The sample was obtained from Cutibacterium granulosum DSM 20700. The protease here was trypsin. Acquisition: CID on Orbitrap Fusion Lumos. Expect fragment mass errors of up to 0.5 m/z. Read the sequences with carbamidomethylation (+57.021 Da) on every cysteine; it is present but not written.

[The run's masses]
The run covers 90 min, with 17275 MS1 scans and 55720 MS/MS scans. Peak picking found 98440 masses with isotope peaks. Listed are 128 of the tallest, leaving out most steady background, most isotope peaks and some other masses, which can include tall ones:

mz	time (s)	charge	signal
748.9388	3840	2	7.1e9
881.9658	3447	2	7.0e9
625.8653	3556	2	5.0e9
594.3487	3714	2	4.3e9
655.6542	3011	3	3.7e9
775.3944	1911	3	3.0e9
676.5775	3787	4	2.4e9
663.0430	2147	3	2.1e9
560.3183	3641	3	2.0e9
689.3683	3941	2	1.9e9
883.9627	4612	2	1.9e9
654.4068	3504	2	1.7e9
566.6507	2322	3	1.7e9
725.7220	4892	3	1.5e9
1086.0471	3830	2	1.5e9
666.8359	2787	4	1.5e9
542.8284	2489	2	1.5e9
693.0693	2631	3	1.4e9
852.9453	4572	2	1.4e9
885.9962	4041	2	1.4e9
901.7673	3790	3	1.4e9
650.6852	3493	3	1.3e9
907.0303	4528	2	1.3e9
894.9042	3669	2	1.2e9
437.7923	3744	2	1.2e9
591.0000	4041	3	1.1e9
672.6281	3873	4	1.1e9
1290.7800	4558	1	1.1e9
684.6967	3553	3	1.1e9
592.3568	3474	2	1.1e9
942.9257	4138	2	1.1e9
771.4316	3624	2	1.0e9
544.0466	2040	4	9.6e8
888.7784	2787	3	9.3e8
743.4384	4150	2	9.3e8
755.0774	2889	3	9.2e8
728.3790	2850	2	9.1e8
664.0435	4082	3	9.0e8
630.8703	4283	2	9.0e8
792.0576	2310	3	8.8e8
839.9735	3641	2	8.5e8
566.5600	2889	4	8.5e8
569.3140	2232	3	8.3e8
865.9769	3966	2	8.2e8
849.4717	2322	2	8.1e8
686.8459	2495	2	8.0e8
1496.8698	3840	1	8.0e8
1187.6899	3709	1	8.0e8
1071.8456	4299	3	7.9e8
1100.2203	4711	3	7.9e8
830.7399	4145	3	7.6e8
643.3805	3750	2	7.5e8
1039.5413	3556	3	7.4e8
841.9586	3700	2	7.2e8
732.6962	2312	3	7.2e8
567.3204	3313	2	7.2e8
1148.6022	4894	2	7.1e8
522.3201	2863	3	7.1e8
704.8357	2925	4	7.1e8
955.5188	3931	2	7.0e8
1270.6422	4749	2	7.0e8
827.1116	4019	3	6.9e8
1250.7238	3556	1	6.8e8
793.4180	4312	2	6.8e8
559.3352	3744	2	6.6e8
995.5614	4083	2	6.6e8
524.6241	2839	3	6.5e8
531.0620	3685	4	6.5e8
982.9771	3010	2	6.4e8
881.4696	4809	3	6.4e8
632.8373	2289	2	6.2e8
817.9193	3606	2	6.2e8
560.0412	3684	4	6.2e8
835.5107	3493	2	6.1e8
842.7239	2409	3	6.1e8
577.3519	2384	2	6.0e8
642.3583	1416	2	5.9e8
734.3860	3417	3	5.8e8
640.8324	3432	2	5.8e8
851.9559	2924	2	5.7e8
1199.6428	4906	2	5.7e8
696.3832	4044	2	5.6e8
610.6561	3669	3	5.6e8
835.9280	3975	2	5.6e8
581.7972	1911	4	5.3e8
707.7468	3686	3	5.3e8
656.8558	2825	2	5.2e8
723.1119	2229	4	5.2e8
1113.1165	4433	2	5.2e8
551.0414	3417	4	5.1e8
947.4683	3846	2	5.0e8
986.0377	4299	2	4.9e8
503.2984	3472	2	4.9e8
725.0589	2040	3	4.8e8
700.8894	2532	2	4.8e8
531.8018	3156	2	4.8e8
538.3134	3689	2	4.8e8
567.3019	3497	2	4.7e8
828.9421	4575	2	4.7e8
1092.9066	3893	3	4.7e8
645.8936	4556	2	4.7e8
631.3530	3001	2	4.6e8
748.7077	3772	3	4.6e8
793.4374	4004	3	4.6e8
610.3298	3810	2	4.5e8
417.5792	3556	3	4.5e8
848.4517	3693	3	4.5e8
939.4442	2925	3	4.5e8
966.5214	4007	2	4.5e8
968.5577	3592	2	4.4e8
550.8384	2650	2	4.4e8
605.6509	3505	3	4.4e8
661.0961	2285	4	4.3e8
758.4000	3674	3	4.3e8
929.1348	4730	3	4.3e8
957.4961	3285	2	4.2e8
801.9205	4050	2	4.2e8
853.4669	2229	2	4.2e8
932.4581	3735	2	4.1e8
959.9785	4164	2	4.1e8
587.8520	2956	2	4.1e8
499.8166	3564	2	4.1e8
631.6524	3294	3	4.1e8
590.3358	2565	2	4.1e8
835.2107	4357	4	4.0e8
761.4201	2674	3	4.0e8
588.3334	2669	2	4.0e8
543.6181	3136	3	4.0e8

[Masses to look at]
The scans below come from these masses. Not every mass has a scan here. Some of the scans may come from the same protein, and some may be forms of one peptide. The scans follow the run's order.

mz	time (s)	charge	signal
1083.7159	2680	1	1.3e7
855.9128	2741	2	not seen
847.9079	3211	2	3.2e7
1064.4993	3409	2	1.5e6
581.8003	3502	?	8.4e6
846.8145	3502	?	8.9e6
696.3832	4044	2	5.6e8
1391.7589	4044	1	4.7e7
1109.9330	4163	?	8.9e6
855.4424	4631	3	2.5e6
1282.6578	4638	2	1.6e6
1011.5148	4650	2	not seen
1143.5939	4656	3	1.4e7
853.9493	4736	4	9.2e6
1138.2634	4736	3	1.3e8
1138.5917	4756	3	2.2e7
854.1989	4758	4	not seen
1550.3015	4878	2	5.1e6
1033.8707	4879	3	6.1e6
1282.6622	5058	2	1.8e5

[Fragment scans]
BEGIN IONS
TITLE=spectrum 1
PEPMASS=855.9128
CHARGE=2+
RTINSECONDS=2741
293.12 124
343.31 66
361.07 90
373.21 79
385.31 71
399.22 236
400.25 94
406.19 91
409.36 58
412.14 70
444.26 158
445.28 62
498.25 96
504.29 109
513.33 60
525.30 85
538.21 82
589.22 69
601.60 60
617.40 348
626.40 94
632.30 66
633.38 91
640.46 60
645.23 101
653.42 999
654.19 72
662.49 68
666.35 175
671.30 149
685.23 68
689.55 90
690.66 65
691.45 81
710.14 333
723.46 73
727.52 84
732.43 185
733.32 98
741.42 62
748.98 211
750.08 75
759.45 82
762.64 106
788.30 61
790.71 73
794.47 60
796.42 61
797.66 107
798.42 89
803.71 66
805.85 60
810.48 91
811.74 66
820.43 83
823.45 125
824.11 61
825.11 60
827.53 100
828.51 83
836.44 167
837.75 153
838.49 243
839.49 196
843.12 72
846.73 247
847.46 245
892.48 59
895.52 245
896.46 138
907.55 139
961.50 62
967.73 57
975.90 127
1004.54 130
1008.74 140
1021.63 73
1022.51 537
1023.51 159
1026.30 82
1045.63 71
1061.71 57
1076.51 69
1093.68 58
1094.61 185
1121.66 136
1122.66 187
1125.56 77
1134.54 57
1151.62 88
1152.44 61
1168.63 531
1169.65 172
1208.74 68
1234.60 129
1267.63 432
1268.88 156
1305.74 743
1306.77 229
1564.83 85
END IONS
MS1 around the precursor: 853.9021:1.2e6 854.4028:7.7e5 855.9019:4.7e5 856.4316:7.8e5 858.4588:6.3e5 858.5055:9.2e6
Peaks accounted for: [(409.36, "y3 +SM(+15.99)R"), (538.21, "y4 +E"), (666.35, "y5 +Q"), (836.44, "y7 +GI"), (907.55, "y8 +A"), (1022.51, "y9 +D"), (1121.66, "y10 +V"), (1208.74, "y11 +S"), (1305.74, "y12 +P"), (653.42, "y12 2+"), (710.14, "y13 2+ +I"), (293.12, "b2 +EY"), (406.19, "b3 +I"), (689.55, "b6 +PSV"), (1045.63, "b10"), (1004.54, "y9-H2O"), (1564.83, "y14-NH3"), (671.30, "b6-H2O"), (1023.51, "y9 M+1"), (1306.77, "y12 M+1")]
Best candidate: EYIPSVDAGIQESM(+15.99)R - 90%

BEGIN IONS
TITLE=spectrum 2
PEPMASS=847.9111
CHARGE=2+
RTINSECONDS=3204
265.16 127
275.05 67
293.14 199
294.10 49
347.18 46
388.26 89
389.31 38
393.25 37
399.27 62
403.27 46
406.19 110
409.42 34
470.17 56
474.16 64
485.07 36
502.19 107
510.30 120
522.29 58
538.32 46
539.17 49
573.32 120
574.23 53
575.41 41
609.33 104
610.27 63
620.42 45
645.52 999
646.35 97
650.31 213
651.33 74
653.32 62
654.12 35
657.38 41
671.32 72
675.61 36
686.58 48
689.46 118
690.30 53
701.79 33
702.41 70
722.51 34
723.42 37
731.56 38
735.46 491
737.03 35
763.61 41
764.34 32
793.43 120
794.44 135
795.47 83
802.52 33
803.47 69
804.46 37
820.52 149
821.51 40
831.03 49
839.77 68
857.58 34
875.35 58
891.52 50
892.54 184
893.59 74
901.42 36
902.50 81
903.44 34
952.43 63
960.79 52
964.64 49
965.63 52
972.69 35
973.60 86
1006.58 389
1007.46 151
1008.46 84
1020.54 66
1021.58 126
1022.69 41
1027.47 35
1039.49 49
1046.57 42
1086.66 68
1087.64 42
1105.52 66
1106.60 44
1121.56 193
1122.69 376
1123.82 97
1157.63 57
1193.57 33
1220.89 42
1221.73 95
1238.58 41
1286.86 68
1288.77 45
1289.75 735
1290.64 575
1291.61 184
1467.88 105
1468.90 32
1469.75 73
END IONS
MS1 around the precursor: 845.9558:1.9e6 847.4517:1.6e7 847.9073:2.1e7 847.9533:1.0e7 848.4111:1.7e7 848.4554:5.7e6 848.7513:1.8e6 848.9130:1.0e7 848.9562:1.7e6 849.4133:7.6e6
Relative to scan 1, this peptide measures about 16.00 Da lighter. Recurring here: that scan's b2, b3 and b6. Shifted by that mass: scan 1's y3 to 393.25, y4 to 522.29, y5 to 650.31, y7 to 820.52, y8 to 891.52.
Peaks accounted for: [(393.25, "y3 +SMR"), (522.29, "y4 +E"), (650.31, "y5 +Q"), (763.61, "y6 +I"), (820.52, "y7 +G"), (891.52, "y8 +A"), (1006.58, "y9 +D"), (1289.75, "y12 +PSV"), (645.52, "y12 2+"), (293.14, "b2 +EY"), (406.19, "b3 +I"), (689.46, "b6 +PSV"), (802.52, "y7-H2O"), (803.47, "y7-NH3"), (388.26, "b3-H2O"), (573.32, "b5-NH3"), (857.58, "b8-H2O"), (265.16, "a2"), (574.23, "b5-NH3 M+1"), (651.33, "y5 M+1"), (690.30, "b6 M+1"), (821.51, "y7 M+1"), (1007.46, "y9 M+1"), (1290.64, "y12 M+1")]
Best candidate: EYIPSVDAGIQESMR - 99%

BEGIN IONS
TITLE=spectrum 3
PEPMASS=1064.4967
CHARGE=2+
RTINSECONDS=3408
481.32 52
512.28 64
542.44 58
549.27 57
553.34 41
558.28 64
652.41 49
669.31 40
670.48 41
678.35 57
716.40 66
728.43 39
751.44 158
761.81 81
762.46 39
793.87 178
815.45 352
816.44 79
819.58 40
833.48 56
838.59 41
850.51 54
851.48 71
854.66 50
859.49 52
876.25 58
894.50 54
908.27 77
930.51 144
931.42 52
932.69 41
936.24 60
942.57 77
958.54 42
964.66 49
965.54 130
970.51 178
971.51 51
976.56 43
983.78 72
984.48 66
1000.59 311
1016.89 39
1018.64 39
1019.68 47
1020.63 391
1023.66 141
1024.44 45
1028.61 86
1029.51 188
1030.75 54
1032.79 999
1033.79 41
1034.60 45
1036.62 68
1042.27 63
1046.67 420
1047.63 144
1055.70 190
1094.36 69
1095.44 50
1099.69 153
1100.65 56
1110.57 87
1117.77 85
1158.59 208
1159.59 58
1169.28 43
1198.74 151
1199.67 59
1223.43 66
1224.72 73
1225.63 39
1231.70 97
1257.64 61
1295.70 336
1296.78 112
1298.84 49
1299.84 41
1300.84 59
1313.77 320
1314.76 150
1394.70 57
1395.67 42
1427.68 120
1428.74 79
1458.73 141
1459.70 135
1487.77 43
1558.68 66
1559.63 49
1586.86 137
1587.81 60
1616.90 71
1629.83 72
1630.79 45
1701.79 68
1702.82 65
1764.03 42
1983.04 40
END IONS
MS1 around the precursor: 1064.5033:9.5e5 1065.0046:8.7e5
Peaks accounted for: [(512.28, "y4"), (728.43, "y6 +SE"), (815.45, "y7 +S"), (930.51, "y8 +D"), (1029.51, "y9 +V"), (1158.59, "y10 +E"), (1295.70, "y11 +H"), (1458.73, "y12 +Y"), (1586.86, "y14 +GA"), (793.87, "y14 2+"), (1701.79, "y15 +D"), (851.48, "y15 2+"), (964.66, "y17 2+ +LL"), (542.44, "b5"), (670.48, "b7 +GA"), (833.48, "b8 +Y"), (970.51, "b9 +H"), (1099.69, "b10 +E"), (1198.74, "b11 +V"), (1313.77, "b12 +D"), (1487.77, "b14 +SS"), (1616.90, "b15 +E"), (1764.03, "b16 +M(+15.99)"), (652.41, "b7-H2O"), (1055.70, "p-H2O 2+"), (816.44, "y7 M+1"), (931.42, "y8 M+1"), (971.51, "b9 M+1"), (1100.65, "b10 M+1"), (1159.59, "y10 M+1"), (1199.67, "b11 M+1"), (1296.78, "y11 M+1"), (1314.76, "b12 M+1"), (1459.70, "y12 M+1"), (1587.81, "y14 M+1"), (1702.82, "y15 M+1")]
Best candidate: VTLLDGAYHEVDSSEM(+15.99)AFK - 99%

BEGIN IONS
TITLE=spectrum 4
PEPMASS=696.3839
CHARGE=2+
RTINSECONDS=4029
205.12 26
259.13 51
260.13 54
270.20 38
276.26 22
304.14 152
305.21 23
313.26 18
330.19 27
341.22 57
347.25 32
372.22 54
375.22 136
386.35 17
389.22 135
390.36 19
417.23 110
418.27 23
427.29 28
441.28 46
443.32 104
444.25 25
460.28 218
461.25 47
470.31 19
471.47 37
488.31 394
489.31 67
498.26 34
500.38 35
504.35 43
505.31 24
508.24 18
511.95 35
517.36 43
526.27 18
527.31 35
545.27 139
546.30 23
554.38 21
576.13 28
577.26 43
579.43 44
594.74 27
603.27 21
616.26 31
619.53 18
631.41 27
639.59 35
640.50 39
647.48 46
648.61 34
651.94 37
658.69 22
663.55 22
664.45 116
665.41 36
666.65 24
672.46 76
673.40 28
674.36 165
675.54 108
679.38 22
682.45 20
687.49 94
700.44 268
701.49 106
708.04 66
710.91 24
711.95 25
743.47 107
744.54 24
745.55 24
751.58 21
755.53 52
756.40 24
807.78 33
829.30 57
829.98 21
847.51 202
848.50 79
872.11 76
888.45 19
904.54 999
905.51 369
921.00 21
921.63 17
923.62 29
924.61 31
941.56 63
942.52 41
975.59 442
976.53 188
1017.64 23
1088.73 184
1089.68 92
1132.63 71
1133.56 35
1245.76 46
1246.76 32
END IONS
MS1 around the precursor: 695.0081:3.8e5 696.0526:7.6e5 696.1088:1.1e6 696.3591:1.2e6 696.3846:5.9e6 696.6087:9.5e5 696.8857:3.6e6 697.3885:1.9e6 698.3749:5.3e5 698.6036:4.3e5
Peaks accounted for: [(375.22, "y3 +DIK"), (504.35, "y4 +E"), (603.27, "y5 +V"), (700.44, "y6 +P"), (847.51, "y7 +F"), (904.54, "y8 +G"), (975.59, "y9 +A"), (1088.73, "y10 +L"), (205.12, "b2 +FG"), (304.14, "b3 +V"), (417.23, "b4 +L"), (488.31, "b5 +A"), (545.27, "b6 +G"), (888.45, "b9 +FPV"), (1017.64, "b10 +E"), (1132.63, "b11 +D"), (1245.76, "b12 +I"), (682.45, "y6-H2O"), (470.31, "b5-H2O"), (527.31, "b6-H2O"), (674.36, "b7-H2O"), (276.26, "a3"), (389.22, "a4"), (460.28, "a5"), (517.36, "a6"), (664.45, "a7"), (687.49, "p-H2O 2+"), (418.27, "b4 M+1"), (489.31, "b5 M+1"), (546.30, "b6 M+1"), (701.49, "y6 M+1"), (848.50, "y7 M+1"), (905.51, "y8 M+1"), (976.53, "y9 M+1"), (1089.68, "y10 M+1"), (1133.56, "b11 M+1"), (1246.76, "b12 M+1")]
Best candidate: FGVLAGFPVEDIK - 99%

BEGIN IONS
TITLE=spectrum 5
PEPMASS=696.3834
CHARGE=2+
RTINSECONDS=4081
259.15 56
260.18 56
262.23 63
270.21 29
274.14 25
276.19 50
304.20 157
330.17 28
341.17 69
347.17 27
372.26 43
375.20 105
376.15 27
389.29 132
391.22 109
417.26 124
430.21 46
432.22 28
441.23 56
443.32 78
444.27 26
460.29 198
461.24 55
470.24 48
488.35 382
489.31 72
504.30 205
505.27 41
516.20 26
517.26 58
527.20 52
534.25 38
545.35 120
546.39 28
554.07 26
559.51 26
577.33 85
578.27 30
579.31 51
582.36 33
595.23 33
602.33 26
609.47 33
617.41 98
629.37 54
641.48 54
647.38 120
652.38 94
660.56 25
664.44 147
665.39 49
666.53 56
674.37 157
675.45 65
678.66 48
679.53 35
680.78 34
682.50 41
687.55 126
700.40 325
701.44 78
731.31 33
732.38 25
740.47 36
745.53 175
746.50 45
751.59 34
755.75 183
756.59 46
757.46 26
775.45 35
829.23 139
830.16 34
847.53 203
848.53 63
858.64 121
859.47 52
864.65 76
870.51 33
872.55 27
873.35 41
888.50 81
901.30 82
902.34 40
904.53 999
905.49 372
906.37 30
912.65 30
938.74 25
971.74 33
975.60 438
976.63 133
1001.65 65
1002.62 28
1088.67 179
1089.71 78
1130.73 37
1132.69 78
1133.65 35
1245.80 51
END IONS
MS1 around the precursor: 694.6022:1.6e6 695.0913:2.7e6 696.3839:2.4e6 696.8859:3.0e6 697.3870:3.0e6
The same precursor as scan 4. Recurring here: that scan's b12, y3, y4, y6, y7, y8, y9 and y10.
Peaks accounted for: [(375.20, "y3 +DIK"), (504.30, "y4 +E"), (700.40, "y6 +PV"), (847.53, "y7 +F"), (904.53, "y8 +G"), (975.60, "y9 +A"), (1088.67, "y10 +L"), (304.20, "b3 +FGV"), (417.26, "b4 +L"), (488.35, "b5 +A"), (545.35, "b6 +G"), (888.50, "b9 +FPV"), (1132.69, "b11 +ED"), (1245.80, "b12 +I"), (682.50, "y6-H2O"), (470.24, "b5-H2O"), (674.37, "b7-H2O"), (870.51, "b9-H2O"), (276.19, "a3"), (389.29, "a4"), (460.29, "a5"), (664.44, "a7"), (687.55, "p-H2O 2+"), (376.15, "y3 M+1"), (489.31, "b5 M+1"), (505.27, "y4 M+1"), (546.39, "b6 M+1"), (675.45, "b7-H2O M+1"), (701.44, "y6 M+1"), (848.53, "y7 M+1"), (905.49, "y8 M+1"), (976.63, "y9 M+1"), (1089.71, "y10 M+1"), (1133.65, "b11 M+1")]
Best candidate: FGVLAGFPVEDIK - 99%

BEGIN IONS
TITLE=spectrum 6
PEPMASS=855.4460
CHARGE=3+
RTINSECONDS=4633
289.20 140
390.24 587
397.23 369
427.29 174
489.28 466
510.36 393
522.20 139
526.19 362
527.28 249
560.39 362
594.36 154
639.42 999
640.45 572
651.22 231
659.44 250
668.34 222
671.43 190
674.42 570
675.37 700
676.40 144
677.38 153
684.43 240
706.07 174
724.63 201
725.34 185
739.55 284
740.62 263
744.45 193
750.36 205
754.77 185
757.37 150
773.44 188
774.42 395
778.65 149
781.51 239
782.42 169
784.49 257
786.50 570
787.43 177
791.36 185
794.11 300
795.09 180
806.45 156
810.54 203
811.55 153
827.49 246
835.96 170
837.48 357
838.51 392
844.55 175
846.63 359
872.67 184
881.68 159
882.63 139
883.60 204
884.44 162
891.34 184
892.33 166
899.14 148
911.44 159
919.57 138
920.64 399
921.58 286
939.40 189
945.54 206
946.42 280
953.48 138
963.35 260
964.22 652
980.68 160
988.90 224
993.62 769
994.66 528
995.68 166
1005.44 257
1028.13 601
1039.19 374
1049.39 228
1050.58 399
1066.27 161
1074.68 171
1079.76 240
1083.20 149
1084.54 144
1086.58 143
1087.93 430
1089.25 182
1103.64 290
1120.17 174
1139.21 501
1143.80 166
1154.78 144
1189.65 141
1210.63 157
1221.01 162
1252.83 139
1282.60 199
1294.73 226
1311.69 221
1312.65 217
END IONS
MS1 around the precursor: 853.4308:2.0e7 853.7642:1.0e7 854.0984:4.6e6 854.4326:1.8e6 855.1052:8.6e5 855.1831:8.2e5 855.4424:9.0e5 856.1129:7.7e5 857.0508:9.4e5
Peaks accounted for: [(289.20, "y3 +GGR"), (390.24, "y4 +T"), (489.28, "y5 +V"), (560.39, "y6 +A"), (675.37, "y7 +N(+0.98)"), (774.42, "y8 +V"), (1050.58, "y10 +EF"), (786.50, "y15 2+"), (1028.13, "y19 2+"), (1084.54, "y20 2+ +I"), (1120.17, "y21 2+ +A"), (397.23, "b4"), (510.36, "b5 +I"), (639.42, "b6 +E"), (993.62, "b9 +PQE"), (1294.73, "b12 +PGF"), (945.54, "b17 2+"), (1087.93, "b20 2+ +N(+0.98)AV"), (757.37, "y8-NH3"), (994.66, "b9 M+1")]
Best candidate: VIIAIEPQEPGFGYEFVN(+0.98)AVTGGR - 98%

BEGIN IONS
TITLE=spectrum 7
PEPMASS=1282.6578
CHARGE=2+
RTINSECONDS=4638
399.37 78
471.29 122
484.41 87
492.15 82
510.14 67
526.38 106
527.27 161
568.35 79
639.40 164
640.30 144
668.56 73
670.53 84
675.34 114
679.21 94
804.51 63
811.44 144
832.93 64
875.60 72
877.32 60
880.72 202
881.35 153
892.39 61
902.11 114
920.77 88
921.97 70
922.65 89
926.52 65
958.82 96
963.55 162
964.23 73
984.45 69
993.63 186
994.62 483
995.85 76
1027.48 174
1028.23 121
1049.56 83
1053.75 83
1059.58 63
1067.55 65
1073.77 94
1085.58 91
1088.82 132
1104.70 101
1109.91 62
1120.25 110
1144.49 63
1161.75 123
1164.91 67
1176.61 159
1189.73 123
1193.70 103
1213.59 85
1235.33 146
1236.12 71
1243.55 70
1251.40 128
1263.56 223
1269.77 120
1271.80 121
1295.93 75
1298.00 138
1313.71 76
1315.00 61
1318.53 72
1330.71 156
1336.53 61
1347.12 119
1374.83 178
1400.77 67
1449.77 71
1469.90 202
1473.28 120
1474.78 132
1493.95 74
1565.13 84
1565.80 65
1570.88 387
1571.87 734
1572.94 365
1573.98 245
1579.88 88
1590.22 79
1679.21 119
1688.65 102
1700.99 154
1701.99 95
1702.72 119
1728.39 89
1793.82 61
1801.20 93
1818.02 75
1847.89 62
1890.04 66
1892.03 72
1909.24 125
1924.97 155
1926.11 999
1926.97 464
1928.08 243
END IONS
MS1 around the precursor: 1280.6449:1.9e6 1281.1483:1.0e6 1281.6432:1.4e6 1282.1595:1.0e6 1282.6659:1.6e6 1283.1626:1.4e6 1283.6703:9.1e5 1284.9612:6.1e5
Same neutral mass as scan 6, in a different charge state and at about the same time. Shared peaks include scan 6's b6, b9, y7, y19 2+ and y21 2+.
Peaks accounted for: [(675.34, "y7"), (1213.59, "y11"), (1474.78, "y14 +GFG"), (1571.87, "y15 +P"), (1700.99, "y16 +E"), (1926.11, "y18 +PQ"), (963.55, "y18 2+"), (1028.23, "y19 2+ +E"), (1120.25, "y21 2+ +AI"), (1176.61, "y22 2+ +I"), (639.40, "b6"), (993.63, "b9 +PQE"), (1890.04, "b17"), (471.29, "y5-H2O"), (1400.77, "y13-NH3"), (1073.77, "b10-NH3"), (1572.94, "y15 M+1"), (1701.99, "y16 M+1"), (1926.97, "y18 M+1")]
Best candidate: VIIAIEPQEPGFGYEFVN(+0.98)AVTGGR - 70%

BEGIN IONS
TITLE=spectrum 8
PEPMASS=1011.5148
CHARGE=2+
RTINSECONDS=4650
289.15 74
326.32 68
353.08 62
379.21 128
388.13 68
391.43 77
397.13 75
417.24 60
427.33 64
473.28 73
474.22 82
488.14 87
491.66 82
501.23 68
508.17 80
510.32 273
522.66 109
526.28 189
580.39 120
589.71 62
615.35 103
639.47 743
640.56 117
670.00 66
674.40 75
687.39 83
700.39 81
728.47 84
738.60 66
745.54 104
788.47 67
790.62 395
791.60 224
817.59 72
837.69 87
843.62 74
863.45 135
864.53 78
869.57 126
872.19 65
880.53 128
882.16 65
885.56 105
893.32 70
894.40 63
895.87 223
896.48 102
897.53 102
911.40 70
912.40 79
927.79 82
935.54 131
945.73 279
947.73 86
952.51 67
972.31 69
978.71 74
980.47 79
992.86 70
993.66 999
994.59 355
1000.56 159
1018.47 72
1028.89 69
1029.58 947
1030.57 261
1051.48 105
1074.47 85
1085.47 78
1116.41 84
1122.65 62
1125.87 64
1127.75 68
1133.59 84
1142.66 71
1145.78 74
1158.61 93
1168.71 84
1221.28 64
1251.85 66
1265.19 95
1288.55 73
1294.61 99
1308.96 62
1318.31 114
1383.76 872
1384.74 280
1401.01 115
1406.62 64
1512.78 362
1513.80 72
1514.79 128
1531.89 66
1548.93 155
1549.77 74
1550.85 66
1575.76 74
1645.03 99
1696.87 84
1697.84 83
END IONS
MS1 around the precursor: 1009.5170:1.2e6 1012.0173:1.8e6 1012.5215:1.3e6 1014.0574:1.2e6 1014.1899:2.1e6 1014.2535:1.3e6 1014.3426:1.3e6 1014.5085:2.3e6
Compared with scan 6, the neutral mass is about 542.30 Da lighter. Shared peaks include scan 6's b5, b6, b9 and b12. Moved by the same mass: that scan's y10 to 508.17 (y4 here).
Peaks accounted for: [(379.21, "y3 +FVN"), (508.17, "y4 +E"), (728.47, "y6 +GY"), (1029.58, "y9 +PGF"), (1158.61, "y10 +E"), (1383.76, "y12 +PQ"), (1512.78, "y13 +E"), (1696.87, "y15 +AI"), (326.32, "b3 +VII"), (510.32, "b5 +AI"), (639.47, "b6 +E"), (993.66, "b9 +PQE"), (1294.61, "b12 +PGF"), (1514.79, "b14 +GY"), (640.56, "b6 M+1"), (994.59, "b9 M+1"), (1030.57, "y9 M+1"), (1384.74, "y12 M+1"), (1513.80, "y13 M+1"), (1697.84, "y15 M+1")]
Best candidate: VIIAIEPQEPGFGYEFVN - 99%

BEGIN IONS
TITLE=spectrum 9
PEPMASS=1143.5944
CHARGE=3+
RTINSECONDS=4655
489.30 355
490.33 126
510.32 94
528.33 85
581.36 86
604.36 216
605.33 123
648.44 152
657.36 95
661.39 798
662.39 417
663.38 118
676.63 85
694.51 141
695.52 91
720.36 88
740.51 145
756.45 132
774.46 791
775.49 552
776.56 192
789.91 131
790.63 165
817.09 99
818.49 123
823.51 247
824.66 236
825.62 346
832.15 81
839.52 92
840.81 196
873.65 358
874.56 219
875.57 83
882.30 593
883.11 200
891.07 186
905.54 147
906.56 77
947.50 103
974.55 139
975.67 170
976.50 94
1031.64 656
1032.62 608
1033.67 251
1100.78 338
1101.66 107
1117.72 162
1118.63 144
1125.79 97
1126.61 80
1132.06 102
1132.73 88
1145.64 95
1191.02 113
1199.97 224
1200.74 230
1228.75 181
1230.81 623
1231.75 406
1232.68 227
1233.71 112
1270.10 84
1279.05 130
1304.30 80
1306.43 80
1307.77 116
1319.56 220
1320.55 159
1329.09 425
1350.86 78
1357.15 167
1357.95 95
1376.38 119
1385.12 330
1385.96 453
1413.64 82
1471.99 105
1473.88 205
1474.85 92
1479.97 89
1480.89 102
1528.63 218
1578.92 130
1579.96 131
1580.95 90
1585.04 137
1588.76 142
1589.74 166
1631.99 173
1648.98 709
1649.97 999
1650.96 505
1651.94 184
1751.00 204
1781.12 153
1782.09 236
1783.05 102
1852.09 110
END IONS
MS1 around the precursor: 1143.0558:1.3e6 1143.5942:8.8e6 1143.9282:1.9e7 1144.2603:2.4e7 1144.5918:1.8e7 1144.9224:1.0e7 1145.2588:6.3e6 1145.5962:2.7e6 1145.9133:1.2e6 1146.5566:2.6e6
Peaks accounted for: [(489.30, "y4"), (604.36, "y5 +D"), (661.39, "y6 +G"), (774.46, "y7 +I"), (873.65, "y8 +V"), (974.55, "y9 +T"), (1031.64, "y10 +G"), (1307.77, "y12 +YL"), (1648.98, "y15 +PED"), (975.67, "y18 2+ +VTT"), (581.36, "b6"), (694.51, "b7 +L"), (823.51, "b8 +E"), (1350.86, "b13"), (1479.97, "b14 +E"), (740.51, "b14 2+"), (1578.92, "b15 +V"), (840.81, "b16 2+ +T"), (1781.12, "b17 +T"), (891.07, "b17 2+"), (1199.97, "b22 2+"), (1279.05, "b24 2+ +GT"), (1385.12, "b26 2+ +VI"), (1413.64, "b27 2+ +G"), (756.45, "y7-H2O"), (490.33, "y4 M+1"), (662.39, "y6 M+1"), (874.56, "y8 M+1"), (1480.89, "b14 M+1"), (1579.96, "b15 M+1")]
Best candidate: KANPGLLEPLM(+15.99)AVEVTTPEDYLGTVIGDLNSR - 50% or KANPGLLEPLM(+15.99)AVEVTTPEDYLGTVIGDINSR - 50%
I/L variants: identical fragment masses.

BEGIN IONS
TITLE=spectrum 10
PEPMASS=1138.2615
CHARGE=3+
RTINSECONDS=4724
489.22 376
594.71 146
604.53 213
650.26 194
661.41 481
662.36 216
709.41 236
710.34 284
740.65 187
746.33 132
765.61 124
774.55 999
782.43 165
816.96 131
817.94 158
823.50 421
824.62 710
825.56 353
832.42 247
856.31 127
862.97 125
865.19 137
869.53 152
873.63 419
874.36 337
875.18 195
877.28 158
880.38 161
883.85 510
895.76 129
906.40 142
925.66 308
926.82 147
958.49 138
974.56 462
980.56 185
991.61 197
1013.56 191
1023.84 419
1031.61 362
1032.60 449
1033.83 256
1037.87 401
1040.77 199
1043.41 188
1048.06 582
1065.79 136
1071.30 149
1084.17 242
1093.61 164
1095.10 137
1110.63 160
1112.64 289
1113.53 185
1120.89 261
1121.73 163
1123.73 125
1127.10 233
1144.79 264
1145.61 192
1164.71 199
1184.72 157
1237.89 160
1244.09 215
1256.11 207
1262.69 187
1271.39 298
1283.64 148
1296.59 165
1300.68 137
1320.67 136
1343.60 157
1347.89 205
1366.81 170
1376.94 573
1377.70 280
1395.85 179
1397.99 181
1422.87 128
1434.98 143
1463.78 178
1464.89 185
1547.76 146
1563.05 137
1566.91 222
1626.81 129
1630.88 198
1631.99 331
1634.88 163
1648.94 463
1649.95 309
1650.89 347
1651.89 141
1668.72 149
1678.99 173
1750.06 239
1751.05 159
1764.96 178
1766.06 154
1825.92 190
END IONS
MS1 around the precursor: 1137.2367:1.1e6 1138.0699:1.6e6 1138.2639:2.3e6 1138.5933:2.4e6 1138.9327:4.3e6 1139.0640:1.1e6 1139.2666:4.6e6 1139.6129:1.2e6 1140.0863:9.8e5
Peaks accounted for: [(489.22, "y4"), (661.41, "y6 +GD"), (774.55, "y7 +I"), (873.63, "y8 +V"), (974.56, "y9 +T"), (1031.61, "y10 +G"), (1144.79, "y11 +L"), (1422.87, "y13 +DY"), (1648.94, "y15 +PE"), (1750.06, "y16 +T"), (823.50, "b8"), (1164.71, "b11 +PLM"), (1463.78, "b14 +AVE"), (1563.05, "b15 +V"), (1764.96, "b17 +TT"), (1376.94, "b26 2+"), (1013.56, "y10-H2O"), (1630.88, "y15-H2O"), (662.36, "y6 M+1"), (1145.61, "y11 M+1"), (1649.95, "y15 M+1"), (1751.05, "y16 M+1"), (1766.06, "b17 M+1")]
Best candidate: KANPGLLEPLMAVEVTTPEDYLGTVIGDLNSR - 50% or KANPGLLEPLMAVEVTTPEDYLGTVIGDINSR - 50%
I/L variants: identical fragment masses.

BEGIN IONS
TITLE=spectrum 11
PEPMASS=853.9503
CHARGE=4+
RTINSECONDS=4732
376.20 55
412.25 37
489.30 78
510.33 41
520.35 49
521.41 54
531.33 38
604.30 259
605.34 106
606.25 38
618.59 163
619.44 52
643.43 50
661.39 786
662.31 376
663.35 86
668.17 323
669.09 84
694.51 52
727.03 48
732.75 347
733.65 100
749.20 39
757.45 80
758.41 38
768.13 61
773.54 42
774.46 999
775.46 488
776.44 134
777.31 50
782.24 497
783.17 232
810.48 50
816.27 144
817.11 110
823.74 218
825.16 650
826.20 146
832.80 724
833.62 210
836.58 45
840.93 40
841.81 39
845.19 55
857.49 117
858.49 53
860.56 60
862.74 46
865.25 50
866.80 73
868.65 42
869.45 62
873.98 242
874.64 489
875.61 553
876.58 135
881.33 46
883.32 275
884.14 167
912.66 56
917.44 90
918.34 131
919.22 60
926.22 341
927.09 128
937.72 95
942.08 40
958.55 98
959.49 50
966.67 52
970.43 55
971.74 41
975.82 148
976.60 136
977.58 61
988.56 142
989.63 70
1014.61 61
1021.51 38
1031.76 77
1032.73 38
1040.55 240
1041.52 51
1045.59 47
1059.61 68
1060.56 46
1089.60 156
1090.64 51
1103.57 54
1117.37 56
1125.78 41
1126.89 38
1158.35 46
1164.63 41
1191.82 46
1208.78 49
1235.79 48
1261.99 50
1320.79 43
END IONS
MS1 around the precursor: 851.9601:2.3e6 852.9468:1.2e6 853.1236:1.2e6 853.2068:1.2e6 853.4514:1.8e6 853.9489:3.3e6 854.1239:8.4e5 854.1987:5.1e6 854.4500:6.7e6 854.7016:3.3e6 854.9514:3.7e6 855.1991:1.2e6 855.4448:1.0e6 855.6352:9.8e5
Peaks accounted for: [(376.20, "y3 +NSR"), (489.30, "y4 +L"), (604.30, "y5 +D"), (661.39, "y6 +G"), (774.46, "y7 +I"), (825.16, "y15 2+"), (875.61, "y16 2+ +T"), (926.22, "y17 2+ +T"), (975.82, "y18 2+ +V"), (1089.60, "y20 2+ +VE"), (694.51, "b7"), (1164.63, "b11"), (1235.79, "b12 +A"), (618.59, "b12 2+"), (668.17, "b13 2+ +V"), (732.75, "b14 2+ +E"), (782.24, "b15 2+ +V"), (832.80, "b16 2+ +T"), (883.32, "b17 2+ +T"), (1191.82, "b22 2+"), (757.45, "y7-NH3"), (873.98, "b17-H2O 2+"), (823.74, "b16-H2O 2+ or b8"), (605.34, "y5 M+1"), (662.31, "y6 M+1"), (758.41, "y7-NH3 M+1"), (775.46, "y7 M+1")]
Best candidate: KANPGLLEPLMAVEVTTPEDYLGTVIGDLNSR - 50% or KANPGLLEPLMAVEVTTPEDYLGTVIGDINSR - 50%
I/L variants: identical fragment masses.

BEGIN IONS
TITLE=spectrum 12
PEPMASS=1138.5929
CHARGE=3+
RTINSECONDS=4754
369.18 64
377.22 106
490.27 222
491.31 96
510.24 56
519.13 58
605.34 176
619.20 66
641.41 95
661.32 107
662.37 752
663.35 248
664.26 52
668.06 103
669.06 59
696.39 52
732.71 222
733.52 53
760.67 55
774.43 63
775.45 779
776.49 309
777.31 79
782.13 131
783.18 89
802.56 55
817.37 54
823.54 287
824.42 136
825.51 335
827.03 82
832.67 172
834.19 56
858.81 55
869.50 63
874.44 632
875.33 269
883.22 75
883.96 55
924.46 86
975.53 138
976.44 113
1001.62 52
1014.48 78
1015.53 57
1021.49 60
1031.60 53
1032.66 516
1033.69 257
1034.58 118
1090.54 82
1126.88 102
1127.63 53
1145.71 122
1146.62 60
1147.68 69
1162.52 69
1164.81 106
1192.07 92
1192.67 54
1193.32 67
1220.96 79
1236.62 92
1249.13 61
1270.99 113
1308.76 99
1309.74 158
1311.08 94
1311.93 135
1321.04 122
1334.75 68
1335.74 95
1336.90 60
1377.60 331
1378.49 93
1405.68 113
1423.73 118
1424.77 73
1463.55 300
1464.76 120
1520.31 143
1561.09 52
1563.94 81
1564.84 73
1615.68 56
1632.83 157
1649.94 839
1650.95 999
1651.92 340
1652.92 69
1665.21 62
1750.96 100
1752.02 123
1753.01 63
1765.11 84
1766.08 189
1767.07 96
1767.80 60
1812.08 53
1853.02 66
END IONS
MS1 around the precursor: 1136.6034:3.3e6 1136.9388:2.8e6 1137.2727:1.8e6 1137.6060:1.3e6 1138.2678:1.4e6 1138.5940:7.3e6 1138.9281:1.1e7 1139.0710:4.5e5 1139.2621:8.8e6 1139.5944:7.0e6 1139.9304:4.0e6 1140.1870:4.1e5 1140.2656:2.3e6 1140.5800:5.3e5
Peaks accounted for: [(377.22, "y3 +N(+0.98)SR"), (490.27, "y4 +L"), (605.34, "y5 +D"), (662.37, "y6 +G"), (775.45, "y7 +I"), (874.44, "y8 +V"), (975.53, "y9 +T"), (1032.66, "y10 +G"), (1145.71, "y11 +L"), (1308.76, "y12 +Y"), (1423.73, "y13 +D"), (1649.94, "y15 +PE"), (825.51, "y15 2+"), (1750.96, "y16 +T"), (823.54, "b8"), (1164.81, "b11 +PLM"), (1334.75, "b13 +AV"), (668.06, "b13 2+"), (732.71, "b14 2+ +E"), (782.13, "b15 2+ +V"), (832.67, "b16 2+ +T"), (1765.11, "b17 +T"), (883.22, "b17 2+"), (1192.07, "b22 2+"), (1270.99, "b24 2+ +GT"), (1014.48, "y10-H2O"), (1632.83, "y15-NH3"), (1031.60, "y19-H2O 2+"), (1147.68, "b11-NH3"), (1405.68, "b27 2+ or y13-H2O"), (491.31, "y4 M+1"), (663.35, "y6 M+1"), (776.49, "y7 M+1"), (824.42, "b8 M+1"), (875.33, "y8 M+1"), (1424.77, "y13 M+1"), (1650.95, "y15 M+1"), (1752.02, "y16 M+1")]
Best candidate: KANPGLLEPLMAVEVTTPEDYLGTVIGDLN(+0.98)SR - 50% or KANPGLLEPLMAVEVTTPEDYLGTVIGDIN(+0.98)SR - 50%
I/L variants: identical fragment masses.

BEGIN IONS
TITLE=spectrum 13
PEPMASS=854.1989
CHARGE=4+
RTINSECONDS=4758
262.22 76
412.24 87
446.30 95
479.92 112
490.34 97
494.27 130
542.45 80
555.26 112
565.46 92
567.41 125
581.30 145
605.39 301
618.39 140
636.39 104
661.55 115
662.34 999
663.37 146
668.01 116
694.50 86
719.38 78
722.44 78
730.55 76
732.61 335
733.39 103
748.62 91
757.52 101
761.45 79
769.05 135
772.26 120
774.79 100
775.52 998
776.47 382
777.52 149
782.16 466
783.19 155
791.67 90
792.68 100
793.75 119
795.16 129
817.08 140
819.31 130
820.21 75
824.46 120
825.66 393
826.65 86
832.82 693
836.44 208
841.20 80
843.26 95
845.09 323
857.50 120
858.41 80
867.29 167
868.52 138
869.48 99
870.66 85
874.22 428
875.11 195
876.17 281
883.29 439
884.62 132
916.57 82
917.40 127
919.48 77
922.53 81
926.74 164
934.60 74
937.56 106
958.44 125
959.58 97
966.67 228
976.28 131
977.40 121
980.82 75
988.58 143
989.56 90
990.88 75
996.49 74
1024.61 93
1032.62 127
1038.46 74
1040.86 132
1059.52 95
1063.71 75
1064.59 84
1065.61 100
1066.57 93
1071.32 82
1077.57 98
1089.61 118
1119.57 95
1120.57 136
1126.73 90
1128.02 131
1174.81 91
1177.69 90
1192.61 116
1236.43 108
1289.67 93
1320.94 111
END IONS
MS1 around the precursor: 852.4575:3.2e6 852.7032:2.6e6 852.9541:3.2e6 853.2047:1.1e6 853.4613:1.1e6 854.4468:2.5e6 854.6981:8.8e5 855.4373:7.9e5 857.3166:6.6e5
Peaks accounted for: [(262.22, "y2 +SR"), (490.34, "y4 +LN(+0.98)"), (605.39, "y5 +D"), (662.34, "y6 +G"), (775.52, "y7 +I"), (1032.62, "y10 +GTV"), (825.66, "y15 2+"), (876.17, "y16 2+ +T"), (926.74, "y17 2+ +T"), (976.28, "y18 2+ +V"), (1040.86, "y19 2+ +E"), (581.30, "b6"), (694.50, "b7 +L"), (412.24, "b8 2+ +E"), (618.39, "b12 2+"), (668.01, "b13 2+ +V"), (732.61, "b14 2+ +E"), (782.16, "b15 2+ +V"), (832.82, "b16 2+ +T"), (883.29, "b17 2+ +T"), (996.49, "b19 2+ +PE"), (857.50, "y8-NH3"), (874.22, "y8 or b17-H2O 2+"), (663.37, "y6 M+1"), (776.47, "y7 M+1"), (858.41, "y8-NH3 M+1")]
Best candidate: KANPGLLEPLMAVEVTTPEDYLGTVIGDLN(+0.98)SR - 50% or KANPGLLEPLMAVEVTTPEDYLGTVIGDIN(+0.98)SR - 50%
I/L variants: identical fragment masses.

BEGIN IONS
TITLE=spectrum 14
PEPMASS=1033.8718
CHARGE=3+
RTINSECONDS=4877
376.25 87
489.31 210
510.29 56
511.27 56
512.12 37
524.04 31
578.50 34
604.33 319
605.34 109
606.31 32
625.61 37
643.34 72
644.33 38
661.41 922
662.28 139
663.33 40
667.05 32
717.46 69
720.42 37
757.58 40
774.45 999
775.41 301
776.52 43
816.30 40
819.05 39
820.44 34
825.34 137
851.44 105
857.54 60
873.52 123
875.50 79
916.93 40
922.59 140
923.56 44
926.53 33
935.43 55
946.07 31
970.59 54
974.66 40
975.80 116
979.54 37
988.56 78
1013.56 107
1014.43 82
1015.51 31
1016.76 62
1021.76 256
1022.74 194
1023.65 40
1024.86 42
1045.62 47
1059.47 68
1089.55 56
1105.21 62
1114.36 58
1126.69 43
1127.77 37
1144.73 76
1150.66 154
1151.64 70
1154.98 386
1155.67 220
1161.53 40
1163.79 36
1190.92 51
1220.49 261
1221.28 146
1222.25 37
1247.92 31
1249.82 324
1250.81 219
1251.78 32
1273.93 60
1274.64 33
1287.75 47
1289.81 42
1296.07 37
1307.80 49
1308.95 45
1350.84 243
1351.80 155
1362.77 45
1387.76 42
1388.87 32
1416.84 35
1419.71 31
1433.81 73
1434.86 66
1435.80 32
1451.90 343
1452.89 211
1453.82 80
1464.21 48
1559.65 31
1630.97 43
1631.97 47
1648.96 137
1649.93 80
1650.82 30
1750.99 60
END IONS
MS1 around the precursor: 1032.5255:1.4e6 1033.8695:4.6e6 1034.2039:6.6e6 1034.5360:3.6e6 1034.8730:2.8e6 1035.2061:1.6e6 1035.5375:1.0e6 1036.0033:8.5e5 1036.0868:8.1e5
Peaks accounted for: [(376.25, "y3 +NSR"), (489.31, "y4 +L"), (604.33, "y5 +D"), (661.41, "y6 +G"), (774.45, "y7 +I"), (873.52, "y8 +V"), (974.66, "y9 +T"), (1144.73, "y11 +LG"), (1307.80, "y12 +Y"), (1648.96, "y15 +PED"), (825.34, "y15 2+"), (875.50, "y16 2+ +T"), (975.80, "y18 2+ +VT"), (1089.55, "y20 2+ +VE"), (1416.84, "y26 2+"), (510.29, "b5"), (720.42, "b7 +PL"), (851.44, "b8 +M"), (922.59, "b9 +A"), (1021.76, "b10 +V"), (1150.66, "b11 +E"), (1249.82, "b12 +V"), (1350.84, "b13 +T"), (1451.90, "b14 +T"), (1163.79, "b22 2+"), (1220.49, "b23 2+ +I"), (1362.77, "b26 2+ +GDL"), (643.34, "y6-H2O"), (1013.56, "y10-H2O"), (1126.69, "y11-H2O"), (1289.81, "y12-H2O"), (1433.81, "b14-H2O"), (1154.98, "b22-H2O 2+"), (605.34, "y5 M+1"), (662.28, "y6 M+1"), (775.41, "y7 M+1"), (923.56, "b9 M+1"), (1014.43, "y10-H2O M+1"), (1022.74, "b10 M+1"), (1151.64, "b11 M+1"), (1250.81, "b12 M+1"), (1308.95, "y12 M+1"), (1351.80, "b13 M+1"), (1434.86, "b14-H2O M+1"), (1452.89, "b14 M+1"), (1649.93, "y15 M+1")]
Best candidate: PGLLEPLMAVEVTTPEDYLGTVIGDLNSR - 50% or PGLLEPLMAVEVTTPEDYLGTVIGDINSR - 50%
I/L variants: identical fragment masses.

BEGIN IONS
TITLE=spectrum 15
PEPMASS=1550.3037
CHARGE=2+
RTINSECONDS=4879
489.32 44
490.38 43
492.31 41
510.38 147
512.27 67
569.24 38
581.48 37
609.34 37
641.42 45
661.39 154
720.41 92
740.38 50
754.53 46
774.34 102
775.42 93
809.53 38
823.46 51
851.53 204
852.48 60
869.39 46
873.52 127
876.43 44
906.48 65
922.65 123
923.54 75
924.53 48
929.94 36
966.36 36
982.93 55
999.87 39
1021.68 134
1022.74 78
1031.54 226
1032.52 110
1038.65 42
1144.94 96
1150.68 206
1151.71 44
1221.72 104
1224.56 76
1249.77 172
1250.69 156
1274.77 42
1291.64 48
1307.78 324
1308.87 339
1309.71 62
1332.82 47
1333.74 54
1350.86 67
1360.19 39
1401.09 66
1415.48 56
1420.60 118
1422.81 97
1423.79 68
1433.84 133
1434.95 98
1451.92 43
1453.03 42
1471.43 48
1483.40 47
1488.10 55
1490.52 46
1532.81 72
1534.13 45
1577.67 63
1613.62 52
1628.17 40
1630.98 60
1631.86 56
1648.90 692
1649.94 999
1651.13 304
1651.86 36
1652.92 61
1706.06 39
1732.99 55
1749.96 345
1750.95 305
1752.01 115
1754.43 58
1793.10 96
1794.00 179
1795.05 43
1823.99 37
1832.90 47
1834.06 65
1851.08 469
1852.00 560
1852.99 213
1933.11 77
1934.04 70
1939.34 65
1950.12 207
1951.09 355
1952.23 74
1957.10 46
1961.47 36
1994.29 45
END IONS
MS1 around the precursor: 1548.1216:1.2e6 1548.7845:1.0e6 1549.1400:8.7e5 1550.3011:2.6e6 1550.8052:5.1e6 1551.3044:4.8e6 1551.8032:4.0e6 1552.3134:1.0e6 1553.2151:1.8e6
Peaks accounted for: [(489.32, "y4"), (661.39, "y6 +GD"), (774.34, "y7 +I"), (873.52, "y8 +V"), (1031.54, "y10 +GT"), (1307.78, "y12 +YL"), (1422.81, "y13 +D"), (1648.90, "y15 +PE"), (1749.96, "y16 +T"), (1851.08, "y17 +T"), (1950.12, "y18 +V"), (510.38, "b5"), (720.41, "b7 +PL"), (851.53, "b8 +M"), (922.65, "b9 +A"), (1021.68, "b10 +V"), (1150.68, "b11 +E"), (1249.77, "b12 +V"), (1350.86, "b13 +T"), (1451.92, "b14 +T"), (1793.10, "b17 +PED"), (1630.98, "y15-H2O"), (1732.99, "y16-NH3"), (1832.90, "y17-H2O"), (1834.06, "y17-NH3"), (1933.11, "y18-NH3"), (492.31, "b5-H2O"), (1332.82, "b13-H2O"), (1433.84, "b14-H2O"), (823.46, "a8"), (1221.72, "a12"), (1649.94, "a16"), (852.48, "b8 M+1"), (923.54, "b9 M+1"), (1022.74, "b10 M+1"), (1032.52, "y10 M+1"), (1151.71, "b11 M+1"), (1250.69, "b12 M+1"), (1423.79, "y13 M+1"), (1434.95, "b14-H2O M+1"), (1453.03, "b14 M+1"), (1750.95, "y16 M+1"), (1852.00, "y17 M+1"), (1934.04, "y18-NH3 M+1")]
Best candidate: PGLLEPLMAVEVTTPEDYLGTVIGDLNSR - 50% or PGLLEPLMAVEVTTPEDYLGTVIGDINSR - 50%
I/L variants: identical fragment masses.

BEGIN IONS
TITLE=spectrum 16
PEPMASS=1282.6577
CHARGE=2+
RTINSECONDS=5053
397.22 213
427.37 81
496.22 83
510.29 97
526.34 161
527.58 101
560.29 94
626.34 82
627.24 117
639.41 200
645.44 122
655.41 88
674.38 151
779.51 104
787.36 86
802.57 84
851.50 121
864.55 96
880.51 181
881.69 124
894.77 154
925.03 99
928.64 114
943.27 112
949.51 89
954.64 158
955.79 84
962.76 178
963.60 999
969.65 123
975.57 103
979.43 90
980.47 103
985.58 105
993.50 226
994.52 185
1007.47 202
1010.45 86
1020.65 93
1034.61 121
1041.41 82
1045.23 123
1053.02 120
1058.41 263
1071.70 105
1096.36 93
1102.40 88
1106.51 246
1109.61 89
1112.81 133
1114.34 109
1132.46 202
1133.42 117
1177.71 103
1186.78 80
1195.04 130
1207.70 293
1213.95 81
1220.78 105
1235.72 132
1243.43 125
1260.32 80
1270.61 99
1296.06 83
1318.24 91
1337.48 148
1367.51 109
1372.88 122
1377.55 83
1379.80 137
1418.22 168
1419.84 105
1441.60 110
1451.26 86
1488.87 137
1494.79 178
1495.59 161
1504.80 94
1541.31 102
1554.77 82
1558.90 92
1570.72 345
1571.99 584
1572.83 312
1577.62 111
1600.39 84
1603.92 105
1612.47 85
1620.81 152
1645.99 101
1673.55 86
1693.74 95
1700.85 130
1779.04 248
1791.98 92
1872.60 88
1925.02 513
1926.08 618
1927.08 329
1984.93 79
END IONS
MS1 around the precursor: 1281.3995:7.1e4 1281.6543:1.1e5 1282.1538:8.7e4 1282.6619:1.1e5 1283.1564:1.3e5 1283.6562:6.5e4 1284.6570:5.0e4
Peaks accounted for: none made
Best candidate: none found

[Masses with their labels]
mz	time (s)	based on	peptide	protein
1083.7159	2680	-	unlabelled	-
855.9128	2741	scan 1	EYIPSVDAGIQESM(+15.99)R	fusA
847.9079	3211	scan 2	EYIPSVDAGIQESMR	fusA
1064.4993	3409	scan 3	VTLLDGAYHEVDSSEM(+15.99)AFK	fusA
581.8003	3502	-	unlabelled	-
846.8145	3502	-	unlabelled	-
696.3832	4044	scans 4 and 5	FGVLAGFPVEDIK	fusA
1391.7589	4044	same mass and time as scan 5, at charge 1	FGVLAGFPVEDIK	fusA
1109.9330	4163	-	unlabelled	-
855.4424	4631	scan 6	VIIAIEPQEPGFGYEFVN(+0.98)AVTGGR	fusA
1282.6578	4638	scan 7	VIIAIEPQEPGFGYEFVN(+0.98)AVTGGR (uncertain)	fusA, if the peptide is right
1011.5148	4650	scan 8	VIIAIEPQEPGFGYEFVN	fusA
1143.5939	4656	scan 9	KANPGLLEPLM(+15.99)AVEVTTPEDYLGTVIGDLNSR (I or L uncertain)	fusA
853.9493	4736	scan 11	KANPGLLEPLMAVEVTTPEDYLGTVIGDLNSR (I or L uncertain)	fusA
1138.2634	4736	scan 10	KANPGLLEPLMAVEVTTPEDYLGTVIGDLNSR (I or L uncertain)	fusA
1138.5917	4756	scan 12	KANPGLLEPLMAVEVTTPEDYLGTVIGDLN(+0.98)SR (I or L uncertain)	fusA
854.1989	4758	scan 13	KANPGLLEPLMAVEVTTPEDYLGTVIGDLN(+0.98)SR (I or L uncertain)	fusA
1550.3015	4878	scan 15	PGLLEPLMAVEVTTPEDYLGTVIGDLNSR (I or L uncertain)	fusA
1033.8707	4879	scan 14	PGLLEPLMAVEVTTPEDYLGTVIGDLNSR (I or L uncertain)	fusA
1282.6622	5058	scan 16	unlabelled	-

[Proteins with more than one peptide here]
- Scans 1, 2, 3, 4, 5, 6, 8, 9, 10, 11, 12, 13, 14 and 15: 7 peptides of Elongation factor G (fusA, A0A9X5LUN3). These scans cover residues 512-535, 539-585 and 598-629 of its 697 residues. Scan 7 may belong here too.